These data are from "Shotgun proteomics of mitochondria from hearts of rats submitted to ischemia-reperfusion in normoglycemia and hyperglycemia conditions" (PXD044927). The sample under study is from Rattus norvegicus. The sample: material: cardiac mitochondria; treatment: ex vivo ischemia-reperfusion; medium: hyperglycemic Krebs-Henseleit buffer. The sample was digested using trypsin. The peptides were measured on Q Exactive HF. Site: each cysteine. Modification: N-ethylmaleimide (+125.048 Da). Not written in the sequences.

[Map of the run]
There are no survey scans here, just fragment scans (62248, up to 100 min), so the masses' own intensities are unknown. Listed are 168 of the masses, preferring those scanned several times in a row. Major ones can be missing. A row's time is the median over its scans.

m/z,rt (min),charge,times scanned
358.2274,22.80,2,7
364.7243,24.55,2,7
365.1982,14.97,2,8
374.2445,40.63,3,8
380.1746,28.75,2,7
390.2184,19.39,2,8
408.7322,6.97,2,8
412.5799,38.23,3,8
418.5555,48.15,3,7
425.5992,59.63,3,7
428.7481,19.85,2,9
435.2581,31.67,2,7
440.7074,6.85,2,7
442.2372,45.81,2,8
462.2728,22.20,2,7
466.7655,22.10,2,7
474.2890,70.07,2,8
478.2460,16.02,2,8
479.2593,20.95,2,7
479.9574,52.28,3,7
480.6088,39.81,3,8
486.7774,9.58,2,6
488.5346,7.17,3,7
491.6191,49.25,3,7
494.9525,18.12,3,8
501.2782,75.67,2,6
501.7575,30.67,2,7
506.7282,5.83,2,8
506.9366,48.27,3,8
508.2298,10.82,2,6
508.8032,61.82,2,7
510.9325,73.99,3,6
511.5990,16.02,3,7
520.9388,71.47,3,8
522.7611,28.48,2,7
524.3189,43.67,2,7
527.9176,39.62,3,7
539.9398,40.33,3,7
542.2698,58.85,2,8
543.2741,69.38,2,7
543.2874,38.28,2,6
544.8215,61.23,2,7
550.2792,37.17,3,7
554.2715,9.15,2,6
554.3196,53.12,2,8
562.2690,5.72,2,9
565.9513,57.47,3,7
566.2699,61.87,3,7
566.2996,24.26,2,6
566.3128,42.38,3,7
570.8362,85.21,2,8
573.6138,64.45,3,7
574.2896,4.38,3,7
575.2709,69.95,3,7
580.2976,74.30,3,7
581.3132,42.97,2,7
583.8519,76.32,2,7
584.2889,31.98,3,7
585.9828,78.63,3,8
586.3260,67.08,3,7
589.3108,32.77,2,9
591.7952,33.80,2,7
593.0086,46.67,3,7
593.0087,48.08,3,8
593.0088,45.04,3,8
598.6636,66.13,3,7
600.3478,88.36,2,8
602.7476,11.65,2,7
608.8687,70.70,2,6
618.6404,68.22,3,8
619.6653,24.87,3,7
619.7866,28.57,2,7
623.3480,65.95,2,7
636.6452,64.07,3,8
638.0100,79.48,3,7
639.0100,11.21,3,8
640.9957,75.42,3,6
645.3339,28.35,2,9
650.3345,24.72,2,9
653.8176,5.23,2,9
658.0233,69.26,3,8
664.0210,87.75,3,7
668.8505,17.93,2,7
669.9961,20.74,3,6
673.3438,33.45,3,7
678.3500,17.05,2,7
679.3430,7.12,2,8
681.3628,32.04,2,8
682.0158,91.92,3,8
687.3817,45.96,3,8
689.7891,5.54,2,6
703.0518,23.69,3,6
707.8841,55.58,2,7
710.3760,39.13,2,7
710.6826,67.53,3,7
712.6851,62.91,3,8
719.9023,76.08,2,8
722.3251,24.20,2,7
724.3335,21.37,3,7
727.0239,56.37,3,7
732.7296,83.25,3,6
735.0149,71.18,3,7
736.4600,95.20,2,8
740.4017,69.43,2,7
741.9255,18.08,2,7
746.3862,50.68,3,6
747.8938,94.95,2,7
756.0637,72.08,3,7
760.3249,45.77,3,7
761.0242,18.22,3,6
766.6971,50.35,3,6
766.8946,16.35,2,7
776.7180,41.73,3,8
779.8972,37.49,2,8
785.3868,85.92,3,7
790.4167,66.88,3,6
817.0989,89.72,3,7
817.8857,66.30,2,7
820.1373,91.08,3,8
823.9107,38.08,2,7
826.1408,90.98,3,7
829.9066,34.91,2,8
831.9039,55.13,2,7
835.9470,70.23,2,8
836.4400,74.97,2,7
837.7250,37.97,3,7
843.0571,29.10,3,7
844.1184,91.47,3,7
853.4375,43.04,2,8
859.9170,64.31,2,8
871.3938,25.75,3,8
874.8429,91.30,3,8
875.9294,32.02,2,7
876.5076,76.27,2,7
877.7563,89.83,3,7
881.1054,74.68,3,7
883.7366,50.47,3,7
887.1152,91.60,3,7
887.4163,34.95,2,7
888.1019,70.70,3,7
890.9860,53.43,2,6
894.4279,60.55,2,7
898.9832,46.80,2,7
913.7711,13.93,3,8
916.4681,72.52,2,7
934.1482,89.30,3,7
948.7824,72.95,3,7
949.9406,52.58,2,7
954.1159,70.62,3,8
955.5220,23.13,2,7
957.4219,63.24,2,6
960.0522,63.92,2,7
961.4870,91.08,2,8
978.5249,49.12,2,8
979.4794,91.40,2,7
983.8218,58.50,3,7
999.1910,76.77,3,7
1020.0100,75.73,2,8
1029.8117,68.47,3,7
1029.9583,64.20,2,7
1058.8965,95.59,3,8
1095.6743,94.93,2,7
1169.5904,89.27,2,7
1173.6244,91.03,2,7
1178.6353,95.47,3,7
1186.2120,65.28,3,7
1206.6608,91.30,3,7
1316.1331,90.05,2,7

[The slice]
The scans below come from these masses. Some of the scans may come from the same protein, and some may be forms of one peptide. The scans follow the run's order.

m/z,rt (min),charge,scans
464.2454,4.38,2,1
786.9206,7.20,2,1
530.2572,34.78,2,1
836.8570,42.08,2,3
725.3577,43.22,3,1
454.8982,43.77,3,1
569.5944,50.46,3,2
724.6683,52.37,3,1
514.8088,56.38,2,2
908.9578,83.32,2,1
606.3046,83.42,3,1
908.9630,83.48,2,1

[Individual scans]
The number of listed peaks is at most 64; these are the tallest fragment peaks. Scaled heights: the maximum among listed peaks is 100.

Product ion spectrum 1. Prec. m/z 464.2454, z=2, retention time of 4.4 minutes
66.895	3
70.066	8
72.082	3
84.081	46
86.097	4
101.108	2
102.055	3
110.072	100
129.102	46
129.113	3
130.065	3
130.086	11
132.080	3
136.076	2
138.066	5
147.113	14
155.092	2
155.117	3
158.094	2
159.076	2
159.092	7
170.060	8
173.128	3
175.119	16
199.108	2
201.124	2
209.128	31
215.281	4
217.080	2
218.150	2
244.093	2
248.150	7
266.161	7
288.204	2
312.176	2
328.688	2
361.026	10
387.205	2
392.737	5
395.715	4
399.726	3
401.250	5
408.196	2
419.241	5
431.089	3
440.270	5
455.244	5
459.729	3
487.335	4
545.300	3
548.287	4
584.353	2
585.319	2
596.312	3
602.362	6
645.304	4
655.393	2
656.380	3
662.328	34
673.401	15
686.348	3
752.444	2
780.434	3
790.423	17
Identified fragments: immonium H = 110.072; immonium K-NH3 = 84.081; y5 = 662.328; y6 = 790.423; y1 = 175.119; b2 = 266.161; b2-H2O = 248.150; precursor-H2O++ = 455.244; y3 = 419.241; y6++ = 395.715; y4 = 548.287; immonium L/I = 86.097; y5-NH3 = 645.304; immonium R = 129.113; immonium E = 102.055; y2 = 288.204; immonium K = 101.108; internal-NE = 244.093; y1-NH3 = 158.094; y6-NH3++ = 387.205
Proposed peptide: HKNEMLR, firm, 99%
Source protein: ATPase family AAA domain-containing protein 3A (Atad3a, Q3KRE0)

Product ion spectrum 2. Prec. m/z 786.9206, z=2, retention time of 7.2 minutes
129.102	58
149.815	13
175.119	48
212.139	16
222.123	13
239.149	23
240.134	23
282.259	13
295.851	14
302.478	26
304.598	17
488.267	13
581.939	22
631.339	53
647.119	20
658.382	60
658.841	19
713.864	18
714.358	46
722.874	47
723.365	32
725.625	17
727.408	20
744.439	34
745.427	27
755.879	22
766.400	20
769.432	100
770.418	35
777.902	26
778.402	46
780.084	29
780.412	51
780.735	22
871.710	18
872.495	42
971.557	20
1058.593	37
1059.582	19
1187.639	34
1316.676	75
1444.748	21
Identified fragments: y11 = 1316.676; y1 = 175.119; y12++ = 722.874; precursor-NH3++ = 778.402; y12-NH3++ = 714.358; y7 = 872.495; y9 = 1058.593; y10 = 1187.639; y6 = 744.439; b2-H2O = 239.149; b2-NH3 = 240.134; y12 = 1444.748; y8 = 971.557; y6-NH3 = 727.408; y11++ = 658.841; y12-H2O++ = 713.864
Proposed peptide: KQEESVQKQEAIR, firm, 99%
Source protein: ATPase family AAA domain-containing protein 3A (Atad3a, Q3KRE0)

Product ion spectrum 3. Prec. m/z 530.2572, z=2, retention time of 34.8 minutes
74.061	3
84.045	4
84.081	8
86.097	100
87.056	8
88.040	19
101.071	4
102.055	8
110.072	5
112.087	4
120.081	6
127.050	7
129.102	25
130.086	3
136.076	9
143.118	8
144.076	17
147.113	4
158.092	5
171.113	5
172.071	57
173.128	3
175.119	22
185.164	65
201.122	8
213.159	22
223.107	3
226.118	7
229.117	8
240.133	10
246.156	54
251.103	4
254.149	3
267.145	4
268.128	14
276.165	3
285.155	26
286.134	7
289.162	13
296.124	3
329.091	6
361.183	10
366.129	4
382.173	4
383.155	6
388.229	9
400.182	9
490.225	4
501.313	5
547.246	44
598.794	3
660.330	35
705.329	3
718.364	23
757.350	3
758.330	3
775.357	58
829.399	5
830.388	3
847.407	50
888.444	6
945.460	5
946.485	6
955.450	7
Identified fragments: immonium L/I = 86.097; y7 = 775.357; b2 = 172.071; y2 = 246.156; y5 = 547.246; y6 = 660.330; b3 = 285.155; y1 = 175.119; immonium D = 88.040; a2 = 144.076; b3-NH3 = 268.128; y3 = 361.183; b4 = 400.182; internal-GL-CO = 143.118; internal-LD-CO = 201.122; a1 = 87.056; immonium E = 102.055; internal-LD = 229.117; b4-NH3 = 383.155; y8 = 888.444; internal-GL = 171.113; y1-NH3 = 158.092; y9 = 945.460; y4 = 490.225; b3-H2O = 267.145; b4-H2O = 382.173; immonium E-H2O = 84.045; immonium R-NH3 = 112.087; y7-H2O = 757.350; y7-NH3 = 758.330
Proposed peptide: NGLDLGEDAR, firm, 99%
Source protein: Myosin-binding protein C, cardiac-type (Mybpc3, P56741)

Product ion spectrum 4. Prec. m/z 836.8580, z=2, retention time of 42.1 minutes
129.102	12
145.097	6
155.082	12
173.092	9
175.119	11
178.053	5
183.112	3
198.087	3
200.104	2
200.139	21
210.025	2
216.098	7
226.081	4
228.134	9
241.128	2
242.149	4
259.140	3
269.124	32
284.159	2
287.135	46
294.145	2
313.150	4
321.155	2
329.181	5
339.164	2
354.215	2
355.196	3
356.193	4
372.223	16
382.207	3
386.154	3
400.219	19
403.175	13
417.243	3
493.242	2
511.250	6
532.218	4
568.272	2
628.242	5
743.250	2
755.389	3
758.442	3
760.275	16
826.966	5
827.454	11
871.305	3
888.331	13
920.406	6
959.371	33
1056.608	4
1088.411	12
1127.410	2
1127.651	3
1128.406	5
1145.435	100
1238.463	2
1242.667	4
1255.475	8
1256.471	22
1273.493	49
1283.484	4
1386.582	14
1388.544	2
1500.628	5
Identified fragments: y8 = 1145.435; y9 = 1273.493; b3 = 287.135; y6 = 959.371; b3-H2O = 269.124; y9-NH3 = 1256.471; internal-NL-CO = 200.139; b4 = 400.219; a4 = 372.223; y4 = 760.275; y10 = 1386.582; y2 = 403.175; y5 = 888.331; y7 = 1088.411; b2-H2O = 155.082; y1 = 175.119; b2 = 173.092; internal-NL = 228.134; y9-H2O = 1255.475; internal-TN = 216.098; b5-NH3 = 511.250; a2 = 145.097; y11 = 1500.628; y9-H2O++ = 628.242; internal-TNL = 329.181; y8-NH3 = 1128.406; internal-LQ = 242.149; internal-NLQ = 356.193; y3 = 532.218; b4-H2O = 382.207; y5-NH3 = 871.305; a3 = 259.140; internal-TN-H2O = 198.087; internal-AQ = 200.104; y4-NH3 = 743.250; b6-NH3 = 568.272
Proposed peptide: ATNLQGEAQCECR, firm, 99%
Source protein: Myosin-binding protein C, cardiac-type (Mybpc3, P56741)

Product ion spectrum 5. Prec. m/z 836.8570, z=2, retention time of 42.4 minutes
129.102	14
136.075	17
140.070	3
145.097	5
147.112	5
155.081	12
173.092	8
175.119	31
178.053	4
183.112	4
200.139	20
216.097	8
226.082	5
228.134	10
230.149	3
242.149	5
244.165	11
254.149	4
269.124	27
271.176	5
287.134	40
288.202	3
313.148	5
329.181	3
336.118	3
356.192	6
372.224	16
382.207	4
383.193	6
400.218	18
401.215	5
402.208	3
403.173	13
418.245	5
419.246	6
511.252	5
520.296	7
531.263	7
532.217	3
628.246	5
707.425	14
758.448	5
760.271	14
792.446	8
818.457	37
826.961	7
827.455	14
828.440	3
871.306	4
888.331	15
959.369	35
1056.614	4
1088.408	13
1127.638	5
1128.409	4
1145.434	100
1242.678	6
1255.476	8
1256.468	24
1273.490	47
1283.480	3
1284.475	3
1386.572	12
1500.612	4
Same precursor as scan 4 and at about the same time. Recurring here: that scan's y4, y5, y6, y7, y8, y9, y10 and y11.
Identified fragments: y8 = 1145.434; y9 = 1273.490; b3 = 287.134; y6 = 959.369; y1 = 175.119; b3-H2O = 269.124; y9-NH3 = 1256.468; internal-NL-CO = 200.139; b4 = 400.218; a4 = 372.224; y5 = 888.331; y4 = 760.271; y2 = 403.173; y7 = 1088.408; y10 = 1386.572; b2-H2O = 155.081; internal-NL = 228.134; internal-TN = 216.097; b2 = 173.092; y9-H2O = 1255.476; b4-NH3 = 383.193; internal-NLQ = 356.192; b5-NH3 = 511.252; y9-H2O++ = 628.246; a2 = 145.097; internal-LQ = 242.149; b4-H2O = 382.207; y11 = 1500.612; y8-NH3 = 1128.409; y5-NH3 = 871.306; internal-TNL = 329.181; y3 = 532.217
Proposed peptide: ATNLQGEAQCECR, firm, 99%
Source protein: Myosin-binding protein C, cardiac-type (Mybpc3, P56741)

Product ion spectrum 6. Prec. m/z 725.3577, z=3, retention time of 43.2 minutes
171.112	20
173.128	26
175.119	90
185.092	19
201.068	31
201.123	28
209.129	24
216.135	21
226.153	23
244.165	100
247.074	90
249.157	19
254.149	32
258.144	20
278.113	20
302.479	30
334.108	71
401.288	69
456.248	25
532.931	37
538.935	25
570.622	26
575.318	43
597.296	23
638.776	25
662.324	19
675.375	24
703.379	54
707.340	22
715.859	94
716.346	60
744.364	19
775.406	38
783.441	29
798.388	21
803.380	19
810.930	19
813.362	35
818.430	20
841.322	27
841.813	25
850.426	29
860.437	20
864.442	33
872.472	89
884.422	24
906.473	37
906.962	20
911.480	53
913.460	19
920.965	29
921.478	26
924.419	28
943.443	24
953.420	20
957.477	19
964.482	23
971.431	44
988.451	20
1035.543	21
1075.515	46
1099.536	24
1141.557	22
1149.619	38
Identified fragments: b13++ = 715.859; y1 = 247.074; y2 = 334.108; y9 = 1075.515; b9 = 971.431; b7 = 813.362; b16++ = 864.442; b17++ = 920.965; a2 = 201.123; b8 = 884.422; b10 = 1099.536; a9 = 943.443; b18++ = 964.482; b5 = 597.296; b13-NH3++ = 707.340; b9-H2O = 953.420; y6 = 744.364
Proposed peptide: VERPDSEASKPPHPSLLSC, firm, 99%
Source protein: ATPase family AAA domain-containing protein 3A (Atad3a, Q3KRE0)

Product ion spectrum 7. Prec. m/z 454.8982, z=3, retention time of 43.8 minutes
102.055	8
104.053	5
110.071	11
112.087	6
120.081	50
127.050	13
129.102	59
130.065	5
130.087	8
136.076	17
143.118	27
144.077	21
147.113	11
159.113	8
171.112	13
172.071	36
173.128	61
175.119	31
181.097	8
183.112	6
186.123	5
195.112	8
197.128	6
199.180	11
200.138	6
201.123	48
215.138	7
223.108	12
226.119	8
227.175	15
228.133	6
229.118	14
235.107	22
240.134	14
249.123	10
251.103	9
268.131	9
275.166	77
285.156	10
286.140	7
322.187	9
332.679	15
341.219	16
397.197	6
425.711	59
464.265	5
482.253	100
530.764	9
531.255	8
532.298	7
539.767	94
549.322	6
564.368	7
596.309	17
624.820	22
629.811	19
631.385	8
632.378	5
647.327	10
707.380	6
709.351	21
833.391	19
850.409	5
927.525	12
Against scan 3, this peptide measures about 303.17 Da heavier. The peaks in common include scan 3's b2, b3 and y1. Moved by the same mass: that scan's y2 to 549.322 (y4 here), y5 to 850.409 (y7 here).
Identified fragments: y8++ = 482.253; y9++ = 539.767; y4++ = 275.166; y7++ = 425.711; immonium F = 120.081; internal-LD-CO = 201.123; b2 = 172.071; y1 = 175.119; internal-GL-CO = 143.118; y11++ = 624.820; a2 = 144.077; y7-NH3 = 833.391; y10++ = 596.309; y5++ = 332.679; internal-LD = 229.118; internal-GL = 171.112; b3 = 285.156; y5-NH3 = 647.327; y9-H2O++ = 530.764; b3-NH3 = 268.131; y2 = 322.187; immonium E = 102.055; y9-NH3++ = 531.255; internal-GLD = 286.140; y4-NH3 = 532.298; y4 = 549.322; immonium R-NH3 = 112.087; y6++ = 397.197; y7 = 850.409
Proposed peptide: NGLDLGEDARFR, firm, 99%
Source protein: Myosin-binding protein C, cardiac-type (Mybpc3, P56741)

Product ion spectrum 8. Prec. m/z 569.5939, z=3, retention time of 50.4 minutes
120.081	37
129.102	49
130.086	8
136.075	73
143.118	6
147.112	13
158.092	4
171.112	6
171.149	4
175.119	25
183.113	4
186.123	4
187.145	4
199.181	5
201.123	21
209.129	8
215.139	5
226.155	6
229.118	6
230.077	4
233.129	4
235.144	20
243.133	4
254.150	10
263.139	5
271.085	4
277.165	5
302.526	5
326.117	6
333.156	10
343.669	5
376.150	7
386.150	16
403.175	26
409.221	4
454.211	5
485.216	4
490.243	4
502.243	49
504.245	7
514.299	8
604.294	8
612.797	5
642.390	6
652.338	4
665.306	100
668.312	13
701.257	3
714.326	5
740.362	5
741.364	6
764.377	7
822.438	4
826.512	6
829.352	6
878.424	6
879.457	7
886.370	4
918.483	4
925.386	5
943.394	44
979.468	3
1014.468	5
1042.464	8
Identified fragments: y4 = 665.306; immonium Y = 136.075; y3 = 502.243; b8 = 943.394; y2 = 403.175; y1 = 175.119; internal-VY-CO = 235.144; y2-NH3 = 386.150; y4++ = 333.156; b2-NH3 = 209.129; b9 = 1042.464; y5 = 764.377; internal-PYD = 376.150; b2 = 226.155; b6 = 829.352; y7 = 878.424; internal-PC = 326.117; a9 = 1014.468; b8-H2O = 925.386; internal-VY = 263.139; b3 = 454.211; b5 = 714.326; y1-NH3 = 158.092; b7 = 886.370; y3-NH3 = 485.216; internal-DGG = 230.077; internal-PCPYD = 701.257
Proposed peptide: KPCPYDGGVYVCR, firm, 99%
Source protein: Myosin-binding protein C, cardiac-type (Mybpc3, P56741)

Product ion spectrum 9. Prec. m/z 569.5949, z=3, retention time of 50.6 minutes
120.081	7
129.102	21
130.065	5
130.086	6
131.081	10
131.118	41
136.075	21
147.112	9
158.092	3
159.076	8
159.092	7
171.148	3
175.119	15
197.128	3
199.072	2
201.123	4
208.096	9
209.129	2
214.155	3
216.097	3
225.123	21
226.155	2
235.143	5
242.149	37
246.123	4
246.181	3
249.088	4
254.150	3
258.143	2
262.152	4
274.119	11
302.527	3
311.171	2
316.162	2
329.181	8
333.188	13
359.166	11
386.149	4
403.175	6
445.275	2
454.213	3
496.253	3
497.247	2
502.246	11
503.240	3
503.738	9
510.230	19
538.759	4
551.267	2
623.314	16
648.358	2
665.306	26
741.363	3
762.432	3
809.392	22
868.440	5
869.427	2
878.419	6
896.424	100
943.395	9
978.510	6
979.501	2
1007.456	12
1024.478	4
Same precursor as scan 8 and at about the same time. Recurring here: that scan's b2, b3, b8, y1, y2, y3, y4 and y7.
Identified fragments: y4 = 665.306; immonium Y = 136.075; y1 = 175.119; y3 = 502.246; b8 = 943.395; y7 = 878.419; y2 = 403.175; y2-NH3 = 386.149; y1-NH3 = 158.092; b3 = 454.213; b2-NH3 = 209.129; b2 = 226.155; b4 = 551.267
Proposed peptide: KPCPYDGGVYVCR, firm, 99%
Source protein: Myosin-binding protein C, cardiac-type (Mybpc3, P56741)

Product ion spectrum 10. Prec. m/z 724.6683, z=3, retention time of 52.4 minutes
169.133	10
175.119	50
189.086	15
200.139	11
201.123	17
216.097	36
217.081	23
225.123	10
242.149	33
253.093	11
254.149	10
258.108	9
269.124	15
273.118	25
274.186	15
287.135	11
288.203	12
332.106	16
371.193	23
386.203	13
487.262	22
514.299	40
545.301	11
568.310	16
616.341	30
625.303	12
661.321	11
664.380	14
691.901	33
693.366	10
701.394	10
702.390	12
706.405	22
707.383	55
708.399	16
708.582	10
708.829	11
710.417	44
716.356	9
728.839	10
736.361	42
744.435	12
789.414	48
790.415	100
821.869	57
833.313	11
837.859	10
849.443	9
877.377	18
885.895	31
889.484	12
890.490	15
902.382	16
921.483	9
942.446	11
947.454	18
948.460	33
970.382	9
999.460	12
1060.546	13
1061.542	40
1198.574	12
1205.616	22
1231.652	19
Identified fragments: y12++ = 821.869; y1 = 175.119; y13++ = 885.895; y13-NH3++ = 877.377; b3-H2O = 269.124; y2 = 274.186; y3-NH3 = 386.203; y15++ = 999.460; y14++ = 942.446; b3 = 287.135; y10++ = 728.839
Proposed peptide: ATNLQGEAQCECRLEVR with an M+2 precursor, good, 90%
Source protein: Myosin-binding protein C, cardiac-type (Mybpc3, P56741)

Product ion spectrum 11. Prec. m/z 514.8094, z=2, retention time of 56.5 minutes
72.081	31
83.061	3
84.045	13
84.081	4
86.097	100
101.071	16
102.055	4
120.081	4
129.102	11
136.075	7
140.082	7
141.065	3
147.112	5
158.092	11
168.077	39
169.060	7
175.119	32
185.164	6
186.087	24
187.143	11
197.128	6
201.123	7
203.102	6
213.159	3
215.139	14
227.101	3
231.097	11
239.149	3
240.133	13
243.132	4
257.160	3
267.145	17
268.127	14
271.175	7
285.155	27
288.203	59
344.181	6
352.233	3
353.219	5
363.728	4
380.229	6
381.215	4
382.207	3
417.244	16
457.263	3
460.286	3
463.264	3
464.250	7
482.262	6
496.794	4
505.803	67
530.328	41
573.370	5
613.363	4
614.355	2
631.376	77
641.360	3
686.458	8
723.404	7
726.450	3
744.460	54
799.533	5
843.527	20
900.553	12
Identified fragments: immonium L/I = 86.097; y5 = 631.376; precursor-H2O++ = 505.803; y2 = 288.203; y6 = 744.460; y4 = 530.328; b2-H2O = 168.077; y1 = 175.119; immonium V = 72.081; b3 = 285.155; b2 = 186.087; y7 = 843.527; b3-H2O = 267.145; y3 = 417.244; a1 = 101.071; b3-NH3 = 268.127; internal-LT = 215.139; immonium E-H2O = 84.045; y8 = 900.553; a2 = 158.092; internal-LT-CO = 187.143; b2-NH3 = 169.060; b7-H2O = 723.404; y2-NH3 = 271.175; internal-LT-H2O = 197.128; internal-VL-CO = 185.164; b5-NH3 = 482.262; internal-TLE = 344.181; b4-H2O = 380.229; immonium E = 102.055; b4-NH3 = 381.215; y6-H2O++ = 363.728; internal-LE = 243.132; y5-H2O = 613.363; internal-LTLE = 457.263; y6-H2O = 726.450; a3 = 257.160; internal-VL = 213.159; y5-NH3 = 614.355
Proposed peptide: QGVLTLEIR, firm, 99%
Source protein: Myosin-binding protein C, cardiac-type (Mybpc3, P56741)

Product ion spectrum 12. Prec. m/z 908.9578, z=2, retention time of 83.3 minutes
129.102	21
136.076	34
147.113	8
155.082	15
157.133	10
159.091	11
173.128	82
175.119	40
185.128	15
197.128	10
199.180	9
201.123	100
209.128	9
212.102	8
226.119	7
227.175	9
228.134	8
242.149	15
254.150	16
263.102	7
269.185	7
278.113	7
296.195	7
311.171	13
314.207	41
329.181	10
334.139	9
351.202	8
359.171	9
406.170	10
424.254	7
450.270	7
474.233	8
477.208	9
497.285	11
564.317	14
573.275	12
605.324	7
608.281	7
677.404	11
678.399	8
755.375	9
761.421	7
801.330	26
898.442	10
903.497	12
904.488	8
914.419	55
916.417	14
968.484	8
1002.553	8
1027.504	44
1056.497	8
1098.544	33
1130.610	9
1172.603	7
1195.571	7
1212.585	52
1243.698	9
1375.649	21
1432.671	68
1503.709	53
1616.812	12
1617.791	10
Identified fragments: b2 = 201.123; a2 = 173.128; y11 = 1432.671; y6 = 914.419; y12 = 1503.709; y9 = 1212.585; y7 = 1027.504; b3 = 314.207; y1 = 175.119; immonium Y = 136.076; y8 = 1098.544; y5 = 801.330; y10 = 1375.649; internal-IA = 185.128; internal-IAG = 242.149; y4 = 573.275; b9 = 903.497; internal-AGYN = 406.170; internal-IA-CO = 157.133; internal-II-CO = 199.180; internal-II = 227.175; b5-H2O = 424.254; b3-H2O = 296.195; internal-YN = 278.113; b6 = 605.324
Proposed peptide: SIIAGYNAILCCAVR, firm, 99%
Source protein: Myosin-binding protein C, cardiac-type (Mybpc3, P56741)

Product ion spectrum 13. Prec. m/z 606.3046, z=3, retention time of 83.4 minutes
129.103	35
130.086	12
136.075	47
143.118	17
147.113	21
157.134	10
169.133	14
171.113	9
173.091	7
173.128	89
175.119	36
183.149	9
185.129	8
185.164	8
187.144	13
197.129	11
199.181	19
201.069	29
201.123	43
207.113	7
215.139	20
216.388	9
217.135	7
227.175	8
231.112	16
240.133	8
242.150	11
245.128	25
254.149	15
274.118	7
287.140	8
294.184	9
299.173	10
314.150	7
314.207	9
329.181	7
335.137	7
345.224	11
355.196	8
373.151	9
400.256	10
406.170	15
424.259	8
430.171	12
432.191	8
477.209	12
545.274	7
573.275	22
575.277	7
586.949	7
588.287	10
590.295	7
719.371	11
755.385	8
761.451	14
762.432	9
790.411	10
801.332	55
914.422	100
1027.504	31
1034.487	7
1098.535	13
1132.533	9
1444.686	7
The same neutral mass as scan 12, in a different charge state and at about the same time. Shared peaks include that scan's b2, b3, y1, y4, y5, y6, y7 and y8.
Identified fragments: y6 = 914.422; a2 = 173.128; y5 = 801.332; immonium Y = 136.075; b2 = 201.123; y1 = 175.119; y7 = 1027.504; y4 = 573.275; internal-II-CO = 199.181; internal-AV-CO = 143.118; internal-AGYN = 406.170; y8 = 1098.535; internal-IAG = 242.150; y3 = 345.224; b7 = 719.371; internal-NAI = 299.173; b8 = 790.411; internal-IA-CO = 157.134; internal-AV = 171.113; b3 = 314.207; y4++ = 287.140; internal-IA = 185.129; b5-H2O = 424.259; internal-II = 227.175; internal-GYN = 335.137
Proposed peptide: SIIAGYNAILCCAVR, good, 90%
Source protein: Myosin-binding protein C, cardiac-type (Mybpc3, P56741)

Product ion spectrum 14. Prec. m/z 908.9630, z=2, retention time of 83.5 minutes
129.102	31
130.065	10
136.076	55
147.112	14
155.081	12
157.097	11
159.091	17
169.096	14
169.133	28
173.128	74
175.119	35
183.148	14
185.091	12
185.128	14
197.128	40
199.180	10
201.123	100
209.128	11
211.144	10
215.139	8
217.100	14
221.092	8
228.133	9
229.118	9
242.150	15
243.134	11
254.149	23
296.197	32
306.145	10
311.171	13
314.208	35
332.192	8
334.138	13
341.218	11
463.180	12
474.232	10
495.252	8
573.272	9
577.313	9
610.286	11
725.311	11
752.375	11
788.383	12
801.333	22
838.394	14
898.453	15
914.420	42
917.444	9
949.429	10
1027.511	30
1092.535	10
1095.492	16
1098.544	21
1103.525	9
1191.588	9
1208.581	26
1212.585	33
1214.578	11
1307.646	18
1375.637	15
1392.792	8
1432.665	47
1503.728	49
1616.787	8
The same precursor as scan 12 and at about the same time. Recurring here: scan 12's y5, y6, y7, y8, y9, y10, y11 and y12.
Identified fragments: b2 = 201.123; a2 = 173.128; immonium Y = 136.076; y12 = 1503.728; y11 = 1432.665; y6 = 914.420; b3 = 314.208; y1 = 175.119; y9 = 1212.585; b3-H2O = 296.197; y7 = 1027.511; y5 = 801.333; y8 = 1098.544; y10 = 1375.637; internal-IAG = 242.150; internal-IA = 185.128; y4 = 573.272; internal-GY = 221.092; y13 = 1616.787
Proposed peptide: SIIAGYNAILCCAVR, good, 90%
Source protein: Myosin-binding protein C, cardiac-type (Mybpc3, P56741)

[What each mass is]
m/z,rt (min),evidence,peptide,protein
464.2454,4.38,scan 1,HKNEMLR,Atad3a
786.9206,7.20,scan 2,KQEESVQKQEAIR,Atad3a
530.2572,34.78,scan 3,NGLDLGEDAR,Mybpc3
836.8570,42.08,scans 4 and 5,ATNLQGEAQCECR,Mybpc3
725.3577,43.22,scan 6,VERPDSEASKPPHPSLLSC,Atad3a
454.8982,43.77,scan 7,NGLDLGEDARFR,Mybpc3
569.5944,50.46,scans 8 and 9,KPCPYDGGVYVCR,Mybpc3
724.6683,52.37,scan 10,ATNLQGEAQCECRLEVR with an M+2 precursor,Mybpc3
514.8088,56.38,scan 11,QGVLTLEIR,Mybpc3
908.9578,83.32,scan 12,SIIAGYNAILCCAVR,Mybpc3
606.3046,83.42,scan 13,SIIAGYNAILCCAVR,Mybpc3
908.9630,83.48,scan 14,SIIAGYNAILCCAVR,Mybpc3

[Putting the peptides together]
- Scans 1, 2 and 6: 3 peptides of ATPase family AAA domain-containing protein 3A (Atad3a, Q3KRE0). These scans cover residues 157-169, 181-187 and 573-591 of its 591 residues.
- Scans 3, 4, 5, 7, 8, 9, 10, 11, 12, 13 and 14: 7 peptides of Myosin-binding protein C, cardiac-type (Mybpc3, P56741). These scans cover residues 1191-1205, 1217-1228 and 1233-1271 of its 1274 residues.